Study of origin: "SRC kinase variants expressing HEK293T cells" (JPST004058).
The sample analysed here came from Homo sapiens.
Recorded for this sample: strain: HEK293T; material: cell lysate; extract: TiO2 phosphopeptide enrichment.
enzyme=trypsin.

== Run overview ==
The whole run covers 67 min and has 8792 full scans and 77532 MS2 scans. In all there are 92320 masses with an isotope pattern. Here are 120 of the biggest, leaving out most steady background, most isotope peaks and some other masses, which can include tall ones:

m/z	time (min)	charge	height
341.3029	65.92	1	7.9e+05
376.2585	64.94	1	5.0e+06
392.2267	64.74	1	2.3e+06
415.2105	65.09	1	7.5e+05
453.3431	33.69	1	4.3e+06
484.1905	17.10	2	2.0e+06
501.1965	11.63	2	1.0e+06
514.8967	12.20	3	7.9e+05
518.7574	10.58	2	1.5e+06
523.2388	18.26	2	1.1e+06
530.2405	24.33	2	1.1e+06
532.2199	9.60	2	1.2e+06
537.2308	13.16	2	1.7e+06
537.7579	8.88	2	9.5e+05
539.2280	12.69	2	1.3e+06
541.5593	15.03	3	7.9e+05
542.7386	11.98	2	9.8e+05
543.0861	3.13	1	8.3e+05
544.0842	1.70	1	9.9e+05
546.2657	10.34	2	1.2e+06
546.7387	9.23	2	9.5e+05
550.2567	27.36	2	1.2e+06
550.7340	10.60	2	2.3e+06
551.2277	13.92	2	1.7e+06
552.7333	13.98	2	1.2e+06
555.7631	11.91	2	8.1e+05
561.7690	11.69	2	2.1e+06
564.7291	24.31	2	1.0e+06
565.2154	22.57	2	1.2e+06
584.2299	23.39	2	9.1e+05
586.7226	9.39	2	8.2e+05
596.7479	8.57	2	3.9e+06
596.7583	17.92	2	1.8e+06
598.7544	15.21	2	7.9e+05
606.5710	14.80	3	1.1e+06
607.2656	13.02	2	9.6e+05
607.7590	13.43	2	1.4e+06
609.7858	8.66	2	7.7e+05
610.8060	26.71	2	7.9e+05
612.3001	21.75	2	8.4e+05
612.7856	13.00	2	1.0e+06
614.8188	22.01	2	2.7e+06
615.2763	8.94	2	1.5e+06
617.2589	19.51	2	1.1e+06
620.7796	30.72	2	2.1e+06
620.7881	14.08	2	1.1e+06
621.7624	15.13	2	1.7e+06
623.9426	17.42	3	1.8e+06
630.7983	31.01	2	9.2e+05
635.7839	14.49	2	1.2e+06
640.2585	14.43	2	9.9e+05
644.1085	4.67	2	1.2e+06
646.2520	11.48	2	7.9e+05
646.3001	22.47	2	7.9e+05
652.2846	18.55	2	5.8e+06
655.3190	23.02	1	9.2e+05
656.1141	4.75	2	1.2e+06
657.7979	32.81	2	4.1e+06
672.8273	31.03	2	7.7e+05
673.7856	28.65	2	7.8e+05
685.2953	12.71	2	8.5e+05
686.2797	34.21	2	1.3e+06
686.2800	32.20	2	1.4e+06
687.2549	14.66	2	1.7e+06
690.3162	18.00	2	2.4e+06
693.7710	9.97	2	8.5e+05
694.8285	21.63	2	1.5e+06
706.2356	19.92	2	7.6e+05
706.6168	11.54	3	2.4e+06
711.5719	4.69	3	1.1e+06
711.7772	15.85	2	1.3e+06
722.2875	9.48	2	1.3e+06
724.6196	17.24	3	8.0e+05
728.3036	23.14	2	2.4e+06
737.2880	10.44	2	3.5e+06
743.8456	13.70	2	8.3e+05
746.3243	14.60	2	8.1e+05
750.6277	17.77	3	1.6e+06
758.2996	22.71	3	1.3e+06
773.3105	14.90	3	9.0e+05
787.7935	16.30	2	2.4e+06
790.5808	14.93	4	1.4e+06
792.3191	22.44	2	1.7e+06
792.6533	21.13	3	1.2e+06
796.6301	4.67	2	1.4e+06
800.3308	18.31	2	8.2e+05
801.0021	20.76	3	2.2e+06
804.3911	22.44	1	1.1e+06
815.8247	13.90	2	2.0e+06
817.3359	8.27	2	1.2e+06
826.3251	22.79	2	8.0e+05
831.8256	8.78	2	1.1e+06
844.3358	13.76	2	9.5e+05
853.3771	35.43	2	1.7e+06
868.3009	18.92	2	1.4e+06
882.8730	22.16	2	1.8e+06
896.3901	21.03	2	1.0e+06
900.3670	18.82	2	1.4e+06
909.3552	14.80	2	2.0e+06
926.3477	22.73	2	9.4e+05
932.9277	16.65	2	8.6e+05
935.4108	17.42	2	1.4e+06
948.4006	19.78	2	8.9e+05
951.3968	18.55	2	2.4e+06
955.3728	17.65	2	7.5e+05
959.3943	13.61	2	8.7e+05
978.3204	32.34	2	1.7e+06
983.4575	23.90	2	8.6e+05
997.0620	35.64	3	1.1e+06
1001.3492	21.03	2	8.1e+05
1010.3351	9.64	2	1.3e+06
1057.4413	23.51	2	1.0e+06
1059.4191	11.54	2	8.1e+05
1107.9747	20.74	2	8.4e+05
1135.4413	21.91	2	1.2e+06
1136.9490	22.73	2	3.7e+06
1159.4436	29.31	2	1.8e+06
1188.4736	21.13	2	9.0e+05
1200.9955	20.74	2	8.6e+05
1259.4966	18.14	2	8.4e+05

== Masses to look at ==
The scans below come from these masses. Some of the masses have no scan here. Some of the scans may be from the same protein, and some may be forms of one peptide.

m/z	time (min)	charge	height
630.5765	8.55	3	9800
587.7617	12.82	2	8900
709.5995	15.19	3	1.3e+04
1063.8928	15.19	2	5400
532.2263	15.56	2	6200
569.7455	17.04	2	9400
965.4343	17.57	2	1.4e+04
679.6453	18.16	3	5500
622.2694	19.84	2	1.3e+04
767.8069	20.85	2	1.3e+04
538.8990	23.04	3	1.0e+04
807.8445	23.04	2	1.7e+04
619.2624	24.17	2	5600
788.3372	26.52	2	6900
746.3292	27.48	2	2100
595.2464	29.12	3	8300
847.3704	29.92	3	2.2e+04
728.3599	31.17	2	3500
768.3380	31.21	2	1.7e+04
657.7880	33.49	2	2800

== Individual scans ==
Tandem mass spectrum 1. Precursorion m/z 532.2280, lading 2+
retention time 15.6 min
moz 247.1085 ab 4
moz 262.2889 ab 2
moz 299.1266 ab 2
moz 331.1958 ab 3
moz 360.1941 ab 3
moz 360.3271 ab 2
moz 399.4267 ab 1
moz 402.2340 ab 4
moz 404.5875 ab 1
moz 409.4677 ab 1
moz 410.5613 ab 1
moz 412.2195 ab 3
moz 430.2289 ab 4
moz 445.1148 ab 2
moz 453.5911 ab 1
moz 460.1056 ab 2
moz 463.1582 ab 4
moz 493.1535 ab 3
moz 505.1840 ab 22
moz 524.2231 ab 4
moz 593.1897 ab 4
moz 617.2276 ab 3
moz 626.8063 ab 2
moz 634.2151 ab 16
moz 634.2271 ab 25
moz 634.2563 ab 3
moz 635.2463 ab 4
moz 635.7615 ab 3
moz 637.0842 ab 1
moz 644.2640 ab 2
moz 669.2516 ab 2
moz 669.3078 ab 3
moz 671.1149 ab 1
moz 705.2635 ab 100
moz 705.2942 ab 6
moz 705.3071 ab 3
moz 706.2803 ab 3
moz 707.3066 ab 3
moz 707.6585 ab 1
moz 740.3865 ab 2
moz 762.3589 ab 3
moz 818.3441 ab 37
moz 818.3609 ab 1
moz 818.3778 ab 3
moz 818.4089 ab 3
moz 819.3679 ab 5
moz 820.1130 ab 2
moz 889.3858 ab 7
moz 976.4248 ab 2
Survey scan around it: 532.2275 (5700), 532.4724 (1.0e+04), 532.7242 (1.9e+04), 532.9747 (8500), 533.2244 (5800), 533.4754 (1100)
Candidate: SSALAEY(ph)SR - high, 99%
Peaks accounted for: 505.1840 = y3, 634.2271 = y4, 705.2635 = y5, 818.3441 = y6, 889.3858 = y7, 976.4248 = y8, 430.2289 = b5, 412.2195 = b5-H2O, 402.2340 = a5

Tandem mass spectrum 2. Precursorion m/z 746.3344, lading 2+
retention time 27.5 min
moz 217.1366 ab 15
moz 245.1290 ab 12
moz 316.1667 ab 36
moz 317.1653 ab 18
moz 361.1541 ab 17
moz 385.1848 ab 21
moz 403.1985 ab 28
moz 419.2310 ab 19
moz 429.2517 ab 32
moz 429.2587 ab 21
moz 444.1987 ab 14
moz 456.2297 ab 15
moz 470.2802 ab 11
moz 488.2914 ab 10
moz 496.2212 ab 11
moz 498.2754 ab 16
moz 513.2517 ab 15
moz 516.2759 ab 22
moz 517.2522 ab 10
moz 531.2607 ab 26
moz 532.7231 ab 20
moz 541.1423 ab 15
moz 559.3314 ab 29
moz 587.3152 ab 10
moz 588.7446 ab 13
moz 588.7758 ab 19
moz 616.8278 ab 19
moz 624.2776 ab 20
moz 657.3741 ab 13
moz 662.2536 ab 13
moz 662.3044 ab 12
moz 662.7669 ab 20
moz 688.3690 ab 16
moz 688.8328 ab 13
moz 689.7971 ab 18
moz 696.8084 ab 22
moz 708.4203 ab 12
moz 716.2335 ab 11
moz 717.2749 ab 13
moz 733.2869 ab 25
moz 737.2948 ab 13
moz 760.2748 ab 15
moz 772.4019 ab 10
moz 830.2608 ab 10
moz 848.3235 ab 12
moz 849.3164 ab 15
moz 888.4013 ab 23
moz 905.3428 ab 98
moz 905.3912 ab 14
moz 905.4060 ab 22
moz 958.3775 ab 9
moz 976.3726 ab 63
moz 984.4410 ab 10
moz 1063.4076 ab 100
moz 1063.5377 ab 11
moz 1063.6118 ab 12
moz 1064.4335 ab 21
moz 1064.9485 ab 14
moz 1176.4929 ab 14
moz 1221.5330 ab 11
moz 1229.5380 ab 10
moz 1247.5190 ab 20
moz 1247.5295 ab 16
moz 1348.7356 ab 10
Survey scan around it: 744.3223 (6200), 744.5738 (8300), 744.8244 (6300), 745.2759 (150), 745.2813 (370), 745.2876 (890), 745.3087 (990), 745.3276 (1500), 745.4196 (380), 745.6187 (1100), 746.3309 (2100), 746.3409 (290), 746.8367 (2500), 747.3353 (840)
Candidate: IMAISAGDAY(ph)ASNK - high, 99%
Peaks accounted for: 419.2310 = y4, 662.2536 = y5, 733.2869 = y6, 848.3235 = y7, 905.3428 = y8, 976.3726 = y9, 1063.4076 = y10, 1176.4929 = y11, 588.7446 = y11²⁺, 1247.5295 = y12, 624.2776 = y12²⁺, 689.7971 = y13²⁺, 245.1290 = b2, 316.1667 = b3, 429.2517 = b4, 516.2759 = b5, 587.3152 = b6, 958.3775 = y9-H2O, 1229.5380 = y12-H2O, 498.2754 = b5-H2O, 217.1366 = a2, 488.2914 = a5, 403.1985 = internal MAIS

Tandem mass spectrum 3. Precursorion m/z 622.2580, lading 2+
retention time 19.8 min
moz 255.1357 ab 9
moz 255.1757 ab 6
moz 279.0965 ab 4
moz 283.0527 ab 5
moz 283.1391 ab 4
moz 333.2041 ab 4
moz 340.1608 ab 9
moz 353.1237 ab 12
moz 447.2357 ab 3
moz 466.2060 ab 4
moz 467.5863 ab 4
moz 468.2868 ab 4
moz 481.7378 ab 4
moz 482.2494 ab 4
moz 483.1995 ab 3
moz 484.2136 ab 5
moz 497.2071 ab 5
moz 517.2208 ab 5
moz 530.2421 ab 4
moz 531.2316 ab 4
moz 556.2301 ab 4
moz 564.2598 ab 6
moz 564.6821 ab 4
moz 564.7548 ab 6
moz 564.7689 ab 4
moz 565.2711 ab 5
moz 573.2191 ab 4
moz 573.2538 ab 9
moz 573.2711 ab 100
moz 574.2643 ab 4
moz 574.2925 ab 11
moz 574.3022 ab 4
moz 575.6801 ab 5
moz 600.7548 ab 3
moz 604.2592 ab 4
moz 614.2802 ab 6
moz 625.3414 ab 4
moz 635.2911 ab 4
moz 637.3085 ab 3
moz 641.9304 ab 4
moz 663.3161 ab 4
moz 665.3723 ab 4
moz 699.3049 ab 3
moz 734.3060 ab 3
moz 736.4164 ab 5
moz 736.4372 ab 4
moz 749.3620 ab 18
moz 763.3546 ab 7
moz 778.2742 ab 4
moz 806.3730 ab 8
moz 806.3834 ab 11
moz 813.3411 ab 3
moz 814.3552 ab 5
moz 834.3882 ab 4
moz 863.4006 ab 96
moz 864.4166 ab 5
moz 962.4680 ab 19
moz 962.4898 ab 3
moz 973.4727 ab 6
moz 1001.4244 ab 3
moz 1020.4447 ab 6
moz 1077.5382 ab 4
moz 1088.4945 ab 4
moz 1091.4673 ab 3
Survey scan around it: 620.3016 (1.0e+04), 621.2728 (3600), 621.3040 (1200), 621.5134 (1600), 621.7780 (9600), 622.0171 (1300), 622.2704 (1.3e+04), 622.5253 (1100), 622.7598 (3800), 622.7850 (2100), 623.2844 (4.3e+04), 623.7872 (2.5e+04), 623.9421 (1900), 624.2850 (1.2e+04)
Candidate: S(ph)GGVGGSNTNWK - high, 99%
Peaks accounted for: 447.2357 = y3, 749.3620 = y6, 806.3834 = y7, 863.4006 = y8, 962.4680 = y9, 481.7378 = y9²⁺, 530.2421 = y11-NH3²⁺, 283.1391 = b4-H3PO4, 340.1608 = b5-H3PO4, 484.2136 = b7-H3PO4, 699.3049 = b9-H3PO4, 813.3411 = b10-H3PO4, 573.2711 = precursor-H3PO4²⁺

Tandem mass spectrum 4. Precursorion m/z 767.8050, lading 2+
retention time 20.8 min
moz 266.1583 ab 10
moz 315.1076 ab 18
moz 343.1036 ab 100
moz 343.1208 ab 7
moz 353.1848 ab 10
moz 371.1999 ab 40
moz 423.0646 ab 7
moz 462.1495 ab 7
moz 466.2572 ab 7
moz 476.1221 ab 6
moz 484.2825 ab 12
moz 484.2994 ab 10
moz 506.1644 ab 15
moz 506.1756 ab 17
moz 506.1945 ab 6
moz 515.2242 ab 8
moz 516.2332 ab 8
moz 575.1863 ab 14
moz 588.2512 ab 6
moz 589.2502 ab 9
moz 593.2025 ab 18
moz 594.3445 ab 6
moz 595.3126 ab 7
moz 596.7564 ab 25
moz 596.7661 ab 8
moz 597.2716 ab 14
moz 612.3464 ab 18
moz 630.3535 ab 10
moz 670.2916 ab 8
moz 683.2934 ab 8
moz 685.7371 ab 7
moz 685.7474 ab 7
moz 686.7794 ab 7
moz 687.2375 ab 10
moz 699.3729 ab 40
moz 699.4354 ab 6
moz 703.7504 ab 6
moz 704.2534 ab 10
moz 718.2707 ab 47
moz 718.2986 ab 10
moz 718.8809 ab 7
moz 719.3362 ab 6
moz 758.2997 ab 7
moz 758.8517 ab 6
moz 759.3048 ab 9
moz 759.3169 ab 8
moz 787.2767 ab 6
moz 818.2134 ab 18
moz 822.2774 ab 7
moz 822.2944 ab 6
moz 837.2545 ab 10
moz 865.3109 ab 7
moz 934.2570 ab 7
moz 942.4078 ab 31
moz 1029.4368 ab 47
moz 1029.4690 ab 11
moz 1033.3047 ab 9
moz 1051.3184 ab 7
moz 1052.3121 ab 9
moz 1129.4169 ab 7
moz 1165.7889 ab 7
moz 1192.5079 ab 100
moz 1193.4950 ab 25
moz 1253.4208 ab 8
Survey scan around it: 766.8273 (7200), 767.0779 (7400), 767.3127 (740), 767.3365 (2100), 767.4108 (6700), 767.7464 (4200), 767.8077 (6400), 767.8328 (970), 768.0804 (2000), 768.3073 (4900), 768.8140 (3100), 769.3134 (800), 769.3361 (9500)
Candidate: VY(ph)YSY(ph)SQISHK - high, 99%
Peaks accounted for: 371.1999 = y3, 484.2825 = y4, 612.3464 = y5, 699.3729 = y6, 942.4078 = y7, 1029.4368 = y8, 515.2242 = y8²⁺, 1192.5079 = y9, 596.7564 = y9²⁺, 718.2707 = y10²⁺, 343.1036 = b2, 506.1644 = b3, 593.2025 = b4, 1051.3184 = b7, 266.1583 = y2-H2O, 594.3445 = y5-H2O, 595.3126 = y5-NH3, 588.2512 = y9-NH3²⁺, 575.1863 = b4-H2O, 818.2134 = b5-H2O, 1033.3047 = b7-H2O, 685.7474 = b10-H2O²⁺, 315.1076 = a2, 759.3048 = precursor-NH3²⁺

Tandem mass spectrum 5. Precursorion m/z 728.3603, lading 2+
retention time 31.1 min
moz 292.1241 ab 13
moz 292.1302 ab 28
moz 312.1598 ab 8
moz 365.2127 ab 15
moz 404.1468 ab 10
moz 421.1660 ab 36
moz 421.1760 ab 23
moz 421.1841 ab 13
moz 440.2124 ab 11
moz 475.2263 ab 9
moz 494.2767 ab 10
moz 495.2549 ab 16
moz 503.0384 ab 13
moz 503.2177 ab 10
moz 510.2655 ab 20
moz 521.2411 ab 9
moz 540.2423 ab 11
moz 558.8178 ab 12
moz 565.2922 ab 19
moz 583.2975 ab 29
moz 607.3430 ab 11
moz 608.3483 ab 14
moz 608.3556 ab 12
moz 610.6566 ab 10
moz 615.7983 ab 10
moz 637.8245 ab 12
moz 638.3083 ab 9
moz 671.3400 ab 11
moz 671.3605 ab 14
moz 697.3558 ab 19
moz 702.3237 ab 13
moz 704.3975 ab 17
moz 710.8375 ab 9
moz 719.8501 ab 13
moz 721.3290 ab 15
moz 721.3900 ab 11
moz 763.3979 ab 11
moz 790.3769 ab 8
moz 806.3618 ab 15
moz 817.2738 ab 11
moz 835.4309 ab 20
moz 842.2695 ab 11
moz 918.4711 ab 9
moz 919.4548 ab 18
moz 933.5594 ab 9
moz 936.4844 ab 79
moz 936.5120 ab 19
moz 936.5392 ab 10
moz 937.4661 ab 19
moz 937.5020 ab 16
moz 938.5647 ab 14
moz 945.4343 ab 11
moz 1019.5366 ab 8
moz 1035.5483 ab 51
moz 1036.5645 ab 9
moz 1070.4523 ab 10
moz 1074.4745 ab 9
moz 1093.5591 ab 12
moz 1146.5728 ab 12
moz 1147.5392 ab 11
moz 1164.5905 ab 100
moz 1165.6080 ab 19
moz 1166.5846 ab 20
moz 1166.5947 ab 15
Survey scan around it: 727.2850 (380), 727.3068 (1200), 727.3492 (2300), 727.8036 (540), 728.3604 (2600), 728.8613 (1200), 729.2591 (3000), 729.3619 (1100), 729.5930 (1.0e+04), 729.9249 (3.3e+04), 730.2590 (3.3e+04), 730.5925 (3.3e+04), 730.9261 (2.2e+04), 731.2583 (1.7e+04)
Candidate: YQEVTNNLEFAK - high, 99%
Peaks accounted for: 365.2127 = y3, 607.3430 = y5, 721.3900 = y6, 835.4309 = y7, 936.4844 = y8, 1035.5483 = y9, 1164.5905 = y10, 292.1302 = b2, 421.1760 = b3, 918.4711 = y8-H2O, 919.4548 = y8-NH3, 1146.5728 = y10-H2O, 637.8245 = y11-H2O²⁺, 638.3083 = y11-NH3²⁺, 404.1468 = b3-NH3, 503.2177 = b4-NH3, 945.4343 = b8-NH3, 1074.4745 = b9-NH3, 719.8501 = precursor-NH3²⁺

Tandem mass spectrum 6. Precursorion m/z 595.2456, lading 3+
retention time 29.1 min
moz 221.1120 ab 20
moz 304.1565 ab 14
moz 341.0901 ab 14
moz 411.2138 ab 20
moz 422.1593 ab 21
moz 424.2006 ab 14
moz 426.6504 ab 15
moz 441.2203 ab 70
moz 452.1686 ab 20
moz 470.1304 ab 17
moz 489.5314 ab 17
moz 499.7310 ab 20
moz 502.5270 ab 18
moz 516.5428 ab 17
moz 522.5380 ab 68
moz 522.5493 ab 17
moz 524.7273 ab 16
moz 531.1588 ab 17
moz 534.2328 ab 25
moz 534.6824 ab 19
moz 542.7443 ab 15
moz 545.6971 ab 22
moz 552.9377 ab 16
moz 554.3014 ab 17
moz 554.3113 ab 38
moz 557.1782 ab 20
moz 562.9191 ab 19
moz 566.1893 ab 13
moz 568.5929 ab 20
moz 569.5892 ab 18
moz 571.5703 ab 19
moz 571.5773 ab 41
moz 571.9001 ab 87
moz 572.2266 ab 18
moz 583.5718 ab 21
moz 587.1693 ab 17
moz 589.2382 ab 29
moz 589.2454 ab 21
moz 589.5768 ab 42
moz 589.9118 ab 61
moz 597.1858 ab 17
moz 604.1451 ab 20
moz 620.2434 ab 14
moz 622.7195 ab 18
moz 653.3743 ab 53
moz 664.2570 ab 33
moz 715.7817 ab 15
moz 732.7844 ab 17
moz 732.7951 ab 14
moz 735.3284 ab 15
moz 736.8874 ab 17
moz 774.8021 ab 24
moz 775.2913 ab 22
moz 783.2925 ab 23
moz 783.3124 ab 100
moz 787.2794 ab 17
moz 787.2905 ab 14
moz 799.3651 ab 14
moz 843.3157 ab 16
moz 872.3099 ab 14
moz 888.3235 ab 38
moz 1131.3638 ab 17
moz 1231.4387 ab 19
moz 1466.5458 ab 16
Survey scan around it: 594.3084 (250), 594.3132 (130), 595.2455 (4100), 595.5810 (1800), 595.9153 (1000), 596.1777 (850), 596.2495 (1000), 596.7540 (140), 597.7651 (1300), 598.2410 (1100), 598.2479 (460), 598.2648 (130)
Candidate: AFTHY(ph)STY(ph)VLHER - high, 98%
Peaks accounted for: 304.1565 = y2, 441.2203 = y3, 221.1120 = y3²⁺, 554.3014 = y4, 653.3743 = y5, 542.7443 = y8²⁺, 664.2570 = y9²⁺, 732.7844 = y10²⁺, 783.3124 = y11²⁺, 571.5703 = y12³⁺, 787.2794 = b6, 888.3235 = b7, 1131.3638 = b8, 566.1893 = b8²⁺, 424.2006 = y3-NH3, 534.2328 = y8-NH3²⁺, 774.8021 = y11-NH3²⁺, 557.1782 = b8-H2O²⁺, 589.2454 = precursor-H2O³⁺, 589.5768 = precursor-NH3³⁺, 589.9118 = precursor-NH3³⁺ M+1

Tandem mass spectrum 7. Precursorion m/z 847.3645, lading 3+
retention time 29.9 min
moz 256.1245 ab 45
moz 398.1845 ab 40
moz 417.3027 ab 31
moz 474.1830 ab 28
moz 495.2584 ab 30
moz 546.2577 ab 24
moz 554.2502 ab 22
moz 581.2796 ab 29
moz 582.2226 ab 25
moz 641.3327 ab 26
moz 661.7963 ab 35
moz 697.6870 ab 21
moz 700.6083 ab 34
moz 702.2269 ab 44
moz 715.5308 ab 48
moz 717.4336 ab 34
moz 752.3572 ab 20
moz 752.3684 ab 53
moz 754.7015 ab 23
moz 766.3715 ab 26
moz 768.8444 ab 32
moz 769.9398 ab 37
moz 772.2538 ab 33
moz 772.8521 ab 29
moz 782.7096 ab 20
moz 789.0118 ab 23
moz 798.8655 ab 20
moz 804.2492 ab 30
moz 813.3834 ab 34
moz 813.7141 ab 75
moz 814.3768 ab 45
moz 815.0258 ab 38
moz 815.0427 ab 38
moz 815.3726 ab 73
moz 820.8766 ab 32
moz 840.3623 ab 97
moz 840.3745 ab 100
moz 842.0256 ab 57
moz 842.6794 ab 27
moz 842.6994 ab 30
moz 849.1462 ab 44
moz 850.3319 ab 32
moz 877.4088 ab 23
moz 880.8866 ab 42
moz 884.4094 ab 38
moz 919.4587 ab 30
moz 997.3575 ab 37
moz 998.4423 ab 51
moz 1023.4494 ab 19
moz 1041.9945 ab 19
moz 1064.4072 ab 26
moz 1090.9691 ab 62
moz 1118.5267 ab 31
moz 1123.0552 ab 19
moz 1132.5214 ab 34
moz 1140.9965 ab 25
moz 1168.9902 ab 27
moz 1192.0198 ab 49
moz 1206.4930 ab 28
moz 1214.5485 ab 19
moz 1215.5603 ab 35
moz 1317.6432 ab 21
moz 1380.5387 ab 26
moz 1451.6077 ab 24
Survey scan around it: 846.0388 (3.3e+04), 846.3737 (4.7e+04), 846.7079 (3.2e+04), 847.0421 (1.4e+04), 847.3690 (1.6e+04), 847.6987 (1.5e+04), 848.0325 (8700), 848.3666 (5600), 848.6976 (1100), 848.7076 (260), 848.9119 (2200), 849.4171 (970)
Candidate: KPGDGEVS(ph)PSTEDAPFQHS(ph)PLGK - low, 55%; alternatively something unlisted - low, 45%
Peaks accounted for: 581.2796 = y5, 1206.4930 = y22²⁺, 850.3319 = b8, 1168.9902 = b21²⁺, 752.3572 = b8-H3PO4, 798.8655 = b16-H3PO4²⁺

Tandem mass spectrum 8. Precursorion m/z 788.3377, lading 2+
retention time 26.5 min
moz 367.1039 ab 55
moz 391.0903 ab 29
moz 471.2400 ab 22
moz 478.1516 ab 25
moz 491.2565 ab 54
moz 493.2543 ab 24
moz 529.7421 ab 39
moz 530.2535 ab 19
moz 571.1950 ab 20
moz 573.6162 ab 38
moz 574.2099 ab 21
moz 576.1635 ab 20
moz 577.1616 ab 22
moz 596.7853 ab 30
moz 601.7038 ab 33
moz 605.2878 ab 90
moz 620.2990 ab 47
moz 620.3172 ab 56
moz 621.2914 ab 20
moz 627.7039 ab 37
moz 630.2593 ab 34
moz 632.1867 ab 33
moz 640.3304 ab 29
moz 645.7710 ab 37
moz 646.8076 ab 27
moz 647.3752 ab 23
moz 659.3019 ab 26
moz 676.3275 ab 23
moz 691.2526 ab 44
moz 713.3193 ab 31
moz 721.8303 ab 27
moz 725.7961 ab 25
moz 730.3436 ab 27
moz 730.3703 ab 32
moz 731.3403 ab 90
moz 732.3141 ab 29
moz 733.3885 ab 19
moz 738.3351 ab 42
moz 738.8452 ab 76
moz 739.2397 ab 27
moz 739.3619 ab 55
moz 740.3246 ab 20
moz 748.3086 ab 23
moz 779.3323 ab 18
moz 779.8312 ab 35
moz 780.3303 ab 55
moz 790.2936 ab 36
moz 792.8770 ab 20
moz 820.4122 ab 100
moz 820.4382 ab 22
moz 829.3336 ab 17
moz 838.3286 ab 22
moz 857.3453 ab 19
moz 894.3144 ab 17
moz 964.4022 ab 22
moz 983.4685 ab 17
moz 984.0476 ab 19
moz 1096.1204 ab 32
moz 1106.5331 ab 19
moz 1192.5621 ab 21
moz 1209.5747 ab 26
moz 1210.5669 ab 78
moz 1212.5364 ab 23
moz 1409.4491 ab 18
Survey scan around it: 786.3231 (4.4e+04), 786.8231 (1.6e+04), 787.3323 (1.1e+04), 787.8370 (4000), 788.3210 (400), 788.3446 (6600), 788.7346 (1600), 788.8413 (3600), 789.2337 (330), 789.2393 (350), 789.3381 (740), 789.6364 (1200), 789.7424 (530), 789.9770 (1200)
Candidate: QGT(ph)PEYSLETSAGR - high, 99%
Peaks accounted for: 491.2565 = y5, 620.2990 = y6, 733.3885 = y7, 820.4122 = y8, 983.4685 = y9, 1209.5747 = y11, 605.2878 = y11²⁺, 367.1039 = b3, 1192.5621 = y11-NH3, 596.7853 = y11-NH3²⁺, 646.8076 = y12-H3PO4²⁺, 576.1635 = b5-NH3, 739.2397 = b6-NH3, 739.3619 = precursor-H3PO4²⁺, 779.3323 = precursor-H2O²⁺, 779.8312 = precursor-NH3²⁺, 780.3303 = precursor-NH3²⁺ M+1

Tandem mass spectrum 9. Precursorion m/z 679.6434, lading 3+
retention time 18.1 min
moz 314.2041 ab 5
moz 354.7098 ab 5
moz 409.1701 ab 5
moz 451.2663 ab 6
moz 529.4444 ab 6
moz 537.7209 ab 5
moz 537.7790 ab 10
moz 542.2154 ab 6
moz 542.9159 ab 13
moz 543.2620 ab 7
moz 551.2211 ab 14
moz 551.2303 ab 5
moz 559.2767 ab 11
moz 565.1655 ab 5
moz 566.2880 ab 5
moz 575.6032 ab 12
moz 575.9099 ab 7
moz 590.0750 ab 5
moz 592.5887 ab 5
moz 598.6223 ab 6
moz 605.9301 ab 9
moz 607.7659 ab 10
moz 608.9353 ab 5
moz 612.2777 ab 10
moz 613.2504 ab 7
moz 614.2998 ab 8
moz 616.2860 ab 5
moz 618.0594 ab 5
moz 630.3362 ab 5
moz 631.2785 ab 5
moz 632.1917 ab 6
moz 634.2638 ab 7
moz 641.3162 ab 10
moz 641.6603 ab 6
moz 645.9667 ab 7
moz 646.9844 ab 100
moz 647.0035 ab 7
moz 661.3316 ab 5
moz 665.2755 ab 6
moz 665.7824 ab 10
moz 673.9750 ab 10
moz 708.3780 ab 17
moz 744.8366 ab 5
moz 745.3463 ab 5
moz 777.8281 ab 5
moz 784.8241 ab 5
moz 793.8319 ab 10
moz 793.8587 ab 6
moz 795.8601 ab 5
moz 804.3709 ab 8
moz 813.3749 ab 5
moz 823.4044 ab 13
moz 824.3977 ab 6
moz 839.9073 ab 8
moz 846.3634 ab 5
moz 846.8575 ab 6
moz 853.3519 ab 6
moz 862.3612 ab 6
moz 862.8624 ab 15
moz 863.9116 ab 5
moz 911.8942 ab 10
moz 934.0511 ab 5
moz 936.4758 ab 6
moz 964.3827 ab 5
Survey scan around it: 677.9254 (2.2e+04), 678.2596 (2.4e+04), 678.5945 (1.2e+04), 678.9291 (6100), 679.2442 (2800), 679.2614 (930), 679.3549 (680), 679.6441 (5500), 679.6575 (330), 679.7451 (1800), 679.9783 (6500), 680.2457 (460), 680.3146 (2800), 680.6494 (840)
Candidate: TLVHS(ph)SSDGHIDPQHAAGK - low, 40%; alternatively TLVHSS(ph)SDGHIDPQHAAGK - very low, 30%; alternatively TLVHSSS(ph)DGHIDPQHAAGK - very low, 25%
The doubt is over which residue is modified.
Peaks accounted for (best match): 708.3780 = y7, 823.4044 = y8, 793.8319 = y15²⁺, 862.3612 = y16²⁺, 911.8942 = y17²⁺, 314.2041 = b3, 451.2663 = b4, 964.3827 = b9, 551.2211 = b10²⁺, 607.7659 = b11²⁺, 665.2755 = b12²⁺, 777.8281 = b14²⁺, 846.3634 = b15²⁺, 614.2998 = y12-H2O²⁺, 744.8366 = y15-H3PO4²⁺, 784.8241 = y15-H2O²⁺, 813.3749 = y16-H3PO4²⁺, 853.3519 = y16-H2O²⁺, 542.2154 = b10-H2O²⁺, 616.2860 = b12-H3PO4²⁺, 646.9844 = precursor-H3PO4³⁺, 673.9750 = precursor-NH3³⁺, 665.7824 = b12²⁺ M+1, 846.8575 = b15²⁺ M+1

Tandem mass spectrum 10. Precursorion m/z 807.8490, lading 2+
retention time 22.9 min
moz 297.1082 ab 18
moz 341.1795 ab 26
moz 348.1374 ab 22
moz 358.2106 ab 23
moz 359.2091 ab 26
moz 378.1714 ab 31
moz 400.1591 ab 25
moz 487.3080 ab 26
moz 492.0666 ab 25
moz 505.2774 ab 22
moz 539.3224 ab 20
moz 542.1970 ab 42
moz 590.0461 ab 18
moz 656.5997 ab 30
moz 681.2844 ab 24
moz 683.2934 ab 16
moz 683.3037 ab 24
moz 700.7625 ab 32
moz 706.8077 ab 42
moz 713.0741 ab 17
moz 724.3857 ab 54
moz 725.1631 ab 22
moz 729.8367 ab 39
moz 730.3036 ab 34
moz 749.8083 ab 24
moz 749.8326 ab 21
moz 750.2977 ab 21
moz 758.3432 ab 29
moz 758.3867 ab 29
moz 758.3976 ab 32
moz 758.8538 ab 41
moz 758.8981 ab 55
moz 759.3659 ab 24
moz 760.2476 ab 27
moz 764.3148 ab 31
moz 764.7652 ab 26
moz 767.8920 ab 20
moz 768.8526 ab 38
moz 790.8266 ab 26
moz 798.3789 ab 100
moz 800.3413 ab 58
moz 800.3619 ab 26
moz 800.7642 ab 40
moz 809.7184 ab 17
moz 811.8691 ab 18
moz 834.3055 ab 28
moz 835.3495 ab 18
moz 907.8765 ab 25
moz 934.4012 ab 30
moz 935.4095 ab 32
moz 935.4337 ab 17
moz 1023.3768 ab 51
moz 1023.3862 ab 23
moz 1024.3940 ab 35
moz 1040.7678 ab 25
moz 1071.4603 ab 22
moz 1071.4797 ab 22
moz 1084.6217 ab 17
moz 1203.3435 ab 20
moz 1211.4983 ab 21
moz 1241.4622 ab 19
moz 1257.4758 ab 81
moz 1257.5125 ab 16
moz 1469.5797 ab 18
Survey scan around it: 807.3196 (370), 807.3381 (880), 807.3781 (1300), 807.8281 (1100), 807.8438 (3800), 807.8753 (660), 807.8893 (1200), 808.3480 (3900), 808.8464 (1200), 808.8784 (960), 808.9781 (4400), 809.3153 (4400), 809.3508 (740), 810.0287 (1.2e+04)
Candidate: VGEEEHVY(ph)SFPNK - high, 99%
Peaks accounted for: 358.2106 = y3, 505.2774 = y4, 835.3495 = y6, 934.4012 = y7, 1071.4603 = y8, 681.2844 = b6, 1023.3862 = b8, 1257.4758 = b10, 341.1795 = y3-NH3, 749.8083 = y12-NH3²⁺, 758.8538 = precursor-H3PO4²⁺, 935.4095 = y7 M+1

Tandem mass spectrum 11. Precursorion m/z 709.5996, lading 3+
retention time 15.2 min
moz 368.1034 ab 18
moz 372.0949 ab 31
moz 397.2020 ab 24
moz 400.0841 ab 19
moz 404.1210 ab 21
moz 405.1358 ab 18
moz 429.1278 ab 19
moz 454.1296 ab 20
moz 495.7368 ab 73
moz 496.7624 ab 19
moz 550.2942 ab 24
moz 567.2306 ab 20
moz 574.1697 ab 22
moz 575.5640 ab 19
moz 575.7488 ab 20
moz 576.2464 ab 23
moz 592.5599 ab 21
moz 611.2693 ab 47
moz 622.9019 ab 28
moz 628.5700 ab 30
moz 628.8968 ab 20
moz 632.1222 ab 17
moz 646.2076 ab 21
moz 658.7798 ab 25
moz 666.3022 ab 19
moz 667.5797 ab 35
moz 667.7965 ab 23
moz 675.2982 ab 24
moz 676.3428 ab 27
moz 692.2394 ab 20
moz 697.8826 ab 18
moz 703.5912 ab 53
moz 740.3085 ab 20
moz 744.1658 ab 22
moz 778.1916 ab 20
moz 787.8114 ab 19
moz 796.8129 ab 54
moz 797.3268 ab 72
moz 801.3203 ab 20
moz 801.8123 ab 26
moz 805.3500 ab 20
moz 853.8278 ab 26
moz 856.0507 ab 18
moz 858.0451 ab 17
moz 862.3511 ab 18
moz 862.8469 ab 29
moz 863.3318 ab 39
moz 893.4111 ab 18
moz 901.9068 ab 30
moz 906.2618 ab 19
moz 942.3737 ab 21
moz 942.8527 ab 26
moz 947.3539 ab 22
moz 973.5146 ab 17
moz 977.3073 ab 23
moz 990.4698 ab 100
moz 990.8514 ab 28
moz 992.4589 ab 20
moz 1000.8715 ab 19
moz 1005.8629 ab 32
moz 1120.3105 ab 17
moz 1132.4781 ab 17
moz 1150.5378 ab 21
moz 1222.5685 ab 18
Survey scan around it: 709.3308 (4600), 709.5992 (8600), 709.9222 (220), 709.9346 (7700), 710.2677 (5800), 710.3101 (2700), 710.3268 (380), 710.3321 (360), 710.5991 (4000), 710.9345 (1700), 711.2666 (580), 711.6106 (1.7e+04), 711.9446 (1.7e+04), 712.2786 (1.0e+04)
Candidate: ENC(cam)MY(ph)QAC(cam)PTQDC(cam)NKK - high, 99%
Peaks accounted for: 893.4111 = y7, 990.4698 = y8, 495.7368 = y8²⁺, 575.7488 = y9²⁺, 611.2693 = y10²⁺, 675.2982 = y11²⁺, 796.8129 = y12²⁺, 862.3511 = y13²⁺, 628.5700 = y14³⁺, 404.1210 = b3, 778.1916 = b5, 906.2618 = b6, 977.3073 = b7, 990.8514 = b15²⁺, 1132.4781 = y9-H2O, 567.2306 = y9-NH3²⁺, 666.3022 = y11-H2O²⁺, 787.8114 = y12-H2O²⁺, 853.8278 = y13-NH3²⁺, 1120.3105 = b8-NH3, 703.5912 = precursor-H2O³⁺, 574.1697 = internal MY(ph)QA, 576.2464 = y9²⁺ M+1, 862.8469 = y13²⁺ M+1

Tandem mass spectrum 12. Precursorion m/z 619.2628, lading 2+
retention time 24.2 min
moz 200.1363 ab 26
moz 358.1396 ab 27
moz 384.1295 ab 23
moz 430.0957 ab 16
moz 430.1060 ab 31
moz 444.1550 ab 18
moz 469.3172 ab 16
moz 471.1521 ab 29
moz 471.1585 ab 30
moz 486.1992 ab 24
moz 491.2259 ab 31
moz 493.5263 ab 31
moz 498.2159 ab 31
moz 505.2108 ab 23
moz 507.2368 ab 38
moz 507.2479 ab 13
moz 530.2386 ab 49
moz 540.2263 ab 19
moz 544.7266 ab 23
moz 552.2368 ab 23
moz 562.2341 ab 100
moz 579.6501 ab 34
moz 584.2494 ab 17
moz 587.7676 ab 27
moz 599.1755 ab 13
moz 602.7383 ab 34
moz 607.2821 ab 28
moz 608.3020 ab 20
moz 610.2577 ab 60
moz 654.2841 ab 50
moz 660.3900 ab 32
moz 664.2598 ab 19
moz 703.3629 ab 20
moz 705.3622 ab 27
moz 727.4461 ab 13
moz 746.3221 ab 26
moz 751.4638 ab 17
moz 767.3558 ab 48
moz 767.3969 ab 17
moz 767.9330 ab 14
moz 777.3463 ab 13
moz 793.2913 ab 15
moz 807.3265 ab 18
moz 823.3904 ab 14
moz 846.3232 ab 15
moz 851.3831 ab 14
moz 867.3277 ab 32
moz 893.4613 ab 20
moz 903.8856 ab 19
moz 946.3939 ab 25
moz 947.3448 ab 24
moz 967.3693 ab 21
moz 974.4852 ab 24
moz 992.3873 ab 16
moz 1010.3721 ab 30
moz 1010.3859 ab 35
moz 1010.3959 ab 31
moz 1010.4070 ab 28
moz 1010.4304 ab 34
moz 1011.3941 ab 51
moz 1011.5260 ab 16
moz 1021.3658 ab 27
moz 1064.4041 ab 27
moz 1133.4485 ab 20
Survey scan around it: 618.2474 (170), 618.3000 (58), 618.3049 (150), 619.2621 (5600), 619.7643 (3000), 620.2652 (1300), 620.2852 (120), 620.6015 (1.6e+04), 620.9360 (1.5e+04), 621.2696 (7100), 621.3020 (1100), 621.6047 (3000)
Candidate: NIY(ph)LM(ox)DTSGK - high, 99%
Peaks accounted for: 507.2368 = y5, 654.2841 = y6, 767.3558 = y7, 1010.3859 = y8, 562.2341 = y9²⁺, 471.1585 = b3, 584.2494 = b4, 846.3232 = b6, 947.3448 = b7, 703.3629 = y7-CH4SO, 992.3873 = y8-H2O, 530.2386 = y9-CH4SO²⁺, 200.1363 = a2, 610.2577 = precursor-H2O²⁺

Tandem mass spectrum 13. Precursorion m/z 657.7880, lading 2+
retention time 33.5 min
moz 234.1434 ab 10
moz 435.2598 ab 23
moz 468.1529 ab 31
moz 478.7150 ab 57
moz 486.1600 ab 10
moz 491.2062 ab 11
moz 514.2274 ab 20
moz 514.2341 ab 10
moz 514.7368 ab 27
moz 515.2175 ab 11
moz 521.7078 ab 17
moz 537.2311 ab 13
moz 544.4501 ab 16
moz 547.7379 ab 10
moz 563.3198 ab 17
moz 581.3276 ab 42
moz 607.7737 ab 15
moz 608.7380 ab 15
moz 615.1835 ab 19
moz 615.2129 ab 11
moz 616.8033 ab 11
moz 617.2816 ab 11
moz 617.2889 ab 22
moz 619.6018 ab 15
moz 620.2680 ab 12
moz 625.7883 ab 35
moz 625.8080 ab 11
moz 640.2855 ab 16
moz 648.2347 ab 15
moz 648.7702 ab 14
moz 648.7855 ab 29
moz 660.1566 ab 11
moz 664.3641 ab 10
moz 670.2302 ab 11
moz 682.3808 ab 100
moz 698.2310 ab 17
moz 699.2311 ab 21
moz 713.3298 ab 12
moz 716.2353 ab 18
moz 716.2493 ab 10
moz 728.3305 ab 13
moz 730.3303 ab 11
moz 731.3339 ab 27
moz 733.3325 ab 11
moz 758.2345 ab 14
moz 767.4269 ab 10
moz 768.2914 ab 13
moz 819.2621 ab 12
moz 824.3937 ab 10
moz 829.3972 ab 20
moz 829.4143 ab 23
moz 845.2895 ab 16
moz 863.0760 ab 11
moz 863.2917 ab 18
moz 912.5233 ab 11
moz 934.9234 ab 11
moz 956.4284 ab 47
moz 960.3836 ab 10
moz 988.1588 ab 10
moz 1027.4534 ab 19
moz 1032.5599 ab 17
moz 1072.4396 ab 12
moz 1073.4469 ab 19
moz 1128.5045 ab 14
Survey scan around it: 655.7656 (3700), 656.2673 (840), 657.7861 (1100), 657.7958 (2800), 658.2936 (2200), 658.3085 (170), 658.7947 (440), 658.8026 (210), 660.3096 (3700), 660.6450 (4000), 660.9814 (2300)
Candidate: EIY(ph)M(ox)TFLSSK - high, 99%
Peaks accounted for: 234.1434 = y2, 581.3276 = y5, 682.3808 = y6, 829.4143 = y7, 1072.4396 = y8, 486.1600 = b3, 563.3198 = y5-H2O, 664.3641 = y6-H2O, 468.1529 = b3-H2O, 615.1835 = b4-H2O, 716.2353 = b5-H2O, 863.2917 = b6-H2O, 625.7883 = precursor-CH4SO²⁺, 648.7855 = precursor-H2O²⁺

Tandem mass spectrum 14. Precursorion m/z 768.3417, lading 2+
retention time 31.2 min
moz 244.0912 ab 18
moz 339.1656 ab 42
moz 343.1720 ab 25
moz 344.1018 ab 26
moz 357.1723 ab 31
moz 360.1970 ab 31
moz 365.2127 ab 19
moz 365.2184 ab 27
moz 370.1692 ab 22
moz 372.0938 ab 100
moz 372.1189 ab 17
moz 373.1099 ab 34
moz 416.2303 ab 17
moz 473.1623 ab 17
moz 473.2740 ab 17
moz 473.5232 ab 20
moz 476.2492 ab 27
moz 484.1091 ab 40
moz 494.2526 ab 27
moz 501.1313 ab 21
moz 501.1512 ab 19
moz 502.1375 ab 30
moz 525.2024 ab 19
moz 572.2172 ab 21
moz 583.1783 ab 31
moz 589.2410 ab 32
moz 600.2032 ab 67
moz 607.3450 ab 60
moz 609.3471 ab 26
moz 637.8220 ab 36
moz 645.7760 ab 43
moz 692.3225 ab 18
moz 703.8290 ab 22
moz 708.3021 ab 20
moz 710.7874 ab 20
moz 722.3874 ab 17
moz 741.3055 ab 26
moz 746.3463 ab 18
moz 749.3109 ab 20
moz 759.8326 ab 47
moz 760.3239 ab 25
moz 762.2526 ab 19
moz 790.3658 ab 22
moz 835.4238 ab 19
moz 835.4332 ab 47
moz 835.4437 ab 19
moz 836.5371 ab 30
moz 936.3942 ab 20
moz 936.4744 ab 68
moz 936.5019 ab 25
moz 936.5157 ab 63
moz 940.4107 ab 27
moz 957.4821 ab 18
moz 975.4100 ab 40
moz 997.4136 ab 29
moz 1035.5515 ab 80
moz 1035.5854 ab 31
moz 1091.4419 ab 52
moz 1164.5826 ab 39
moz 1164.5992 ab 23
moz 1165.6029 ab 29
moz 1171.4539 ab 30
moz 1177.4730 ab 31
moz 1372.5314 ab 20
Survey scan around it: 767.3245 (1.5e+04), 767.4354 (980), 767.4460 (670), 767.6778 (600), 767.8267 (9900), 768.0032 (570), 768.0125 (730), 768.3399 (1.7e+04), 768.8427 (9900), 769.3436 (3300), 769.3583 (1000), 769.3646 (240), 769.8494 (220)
Against scan 5, this peptide measures about 79.96 Da heavier. The peaks in common include that scan's y3, y5, y7, y8, y9 and y10. Moved by the same mass: scan 5's b2 to 372.0938, b3 to 501.1313.
Candidate: Y(ph)QEVTNNLEFAK - high, 99%
Peaks accounted for: 365.2184 = y3, 494.2526 = y4, 607.3450 = y5, 835.4332 = y7, 936.4744 = y8, 1035.5515 = y9, 1164.5826 = y10, 372.0938 = b2, 501.1313 = b3, 600.2032 = b4, 1171.4539 = b9, 476.2492 = y4-H2O, 637.8220 = y11-H2O²⁺, 484.1091 = b3-NH3, 583.1783 = b4-NH3, 1372.5314 = b11-NH3, 344.1018 = a2, 759.8326 = precursor-NH3²⁺, 339.1656 = internal QEV-H2O, 357.1723 = internal QEV

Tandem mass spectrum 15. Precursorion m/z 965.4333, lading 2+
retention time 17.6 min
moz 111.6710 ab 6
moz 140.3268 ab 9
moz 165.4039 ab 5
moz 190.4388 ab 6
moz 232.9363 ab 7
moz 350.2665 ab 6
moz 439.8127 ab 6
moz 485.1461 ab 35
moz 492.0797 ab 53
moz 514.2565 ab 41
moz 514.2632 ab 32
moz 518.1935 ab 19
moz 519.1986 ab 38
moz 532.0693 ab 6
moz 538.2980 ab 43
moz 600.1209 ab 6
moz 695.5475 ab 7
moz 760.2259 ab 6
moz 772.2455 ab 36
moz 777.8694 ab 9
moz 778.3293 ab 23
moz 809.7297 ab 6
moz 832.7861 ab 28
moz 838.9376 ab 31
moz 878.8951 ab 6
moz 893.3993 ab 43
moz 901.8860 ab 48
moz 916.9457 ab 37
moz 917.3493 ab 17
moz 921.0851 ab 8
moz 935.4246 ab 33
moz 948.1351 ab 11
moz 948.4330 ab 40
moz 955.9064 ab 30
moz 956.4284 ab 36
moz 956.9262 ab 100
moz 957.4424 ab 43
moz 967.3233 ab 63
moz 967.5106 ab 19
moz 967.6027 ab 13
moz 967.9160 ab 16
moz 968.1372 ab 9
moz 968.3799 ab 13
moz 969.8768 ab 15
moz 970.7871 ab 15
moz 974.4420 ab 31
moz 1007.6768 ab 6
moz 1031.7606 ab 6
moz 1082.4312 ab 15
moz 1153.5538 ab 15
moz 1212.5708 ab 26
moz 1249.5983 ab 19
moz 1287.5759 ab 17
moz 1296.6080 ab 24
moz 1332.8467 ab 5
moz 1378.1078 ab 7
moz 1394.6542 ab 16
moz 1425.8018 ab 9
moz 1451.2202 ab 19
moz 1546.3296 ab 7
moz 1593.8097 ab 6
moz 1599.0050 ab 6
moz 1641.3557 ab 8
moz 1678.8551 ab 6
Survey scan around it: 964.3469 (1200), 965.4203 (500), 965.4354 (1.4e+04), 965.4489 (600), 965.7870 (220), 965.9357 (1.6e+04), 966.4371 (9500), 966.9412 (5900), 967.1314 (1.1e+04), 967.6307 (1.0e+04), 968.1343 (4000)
Candidate: LREDENAEPVGTTY(ph)QK - fairly high, 85%; alternatively something unlisted - very low, 15%
Peaks accounted for: 518.1935 = y3, 1287.5759 = y11, 514.2632 = b4, 957.4424 = b8, 1153.5538 = b10, 1394.6542 = b13-H2O, 956.4284 = precursor-H2O²⁺, 956.9262 = precursor-NH3²⁺

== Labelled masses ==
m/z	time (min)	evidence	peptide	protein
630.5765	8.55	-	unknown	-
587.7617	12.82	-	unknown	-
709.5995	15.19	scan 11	ENC(cam)MY(ph)QAC(cam)PTQDC(cam)NKK	RPA1
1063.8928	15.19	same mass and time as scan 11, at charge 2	ENC(cam)MY(ph)QAC(cam)PTQDC(cam)NKK	RPA1
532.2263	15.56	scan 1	SSALAEY(ph)SR	SMG9
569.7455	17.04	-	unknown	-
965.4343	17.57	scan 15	LREDENAEPVGTTY(ph)QK	DBN1
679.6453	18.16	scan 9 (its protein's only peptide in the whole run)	TLVHS(ph)SSDGHIDPQHAAGK (site uncertain)	TAB3 (rests on one peptide)
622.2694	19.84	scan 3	S(ph)GGVGGSNTNWK	RPA1
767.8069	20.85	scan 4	VY(ph)YSY(ph)SQISHK	TFIP11
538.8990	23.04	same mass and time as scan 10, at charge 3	VGEEEHVY(ph)SFPNK	PXN
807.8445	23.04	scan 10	VGEEEHVY(ph)SFPNK	PXN
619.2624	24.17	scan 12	NIY(ph)LM(ox)DTSGK	RPA1
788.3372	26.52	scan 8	QGT(ph)PEYSLETSAGR	HOXB9
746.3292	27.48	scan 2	IMAISAGDAY(ph)ASNK	PKP2
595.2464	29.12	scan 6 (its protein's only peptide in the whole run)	AFTHY(ph)STY(ph)VLHER	ZNF460 (rests on one peptide)
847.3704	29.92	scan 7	KPGDGEVS(ph)PSTEDAPFQHS(ph)PLGK (uncertain)	MCM3AP, if the peptide is right
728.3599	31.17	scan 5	YQEVTNNLEFAK	CAPRIN1
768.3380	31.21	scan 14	Y(ph)QEVTNNLEFAK	CAPRIN1
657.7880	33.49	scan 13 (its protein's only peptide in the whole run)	EIY(ph)M(ox)TFLSSK	RGS10 (rests on one peptide)

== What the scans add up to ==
- Scans 3, 11 and 12: 3 peptides of Replication protein A 70 kDa DNA-binding subunit (RPA1, P27694). These scans cover residues 345-354, 432-443 and 474-489 of its 616 residues.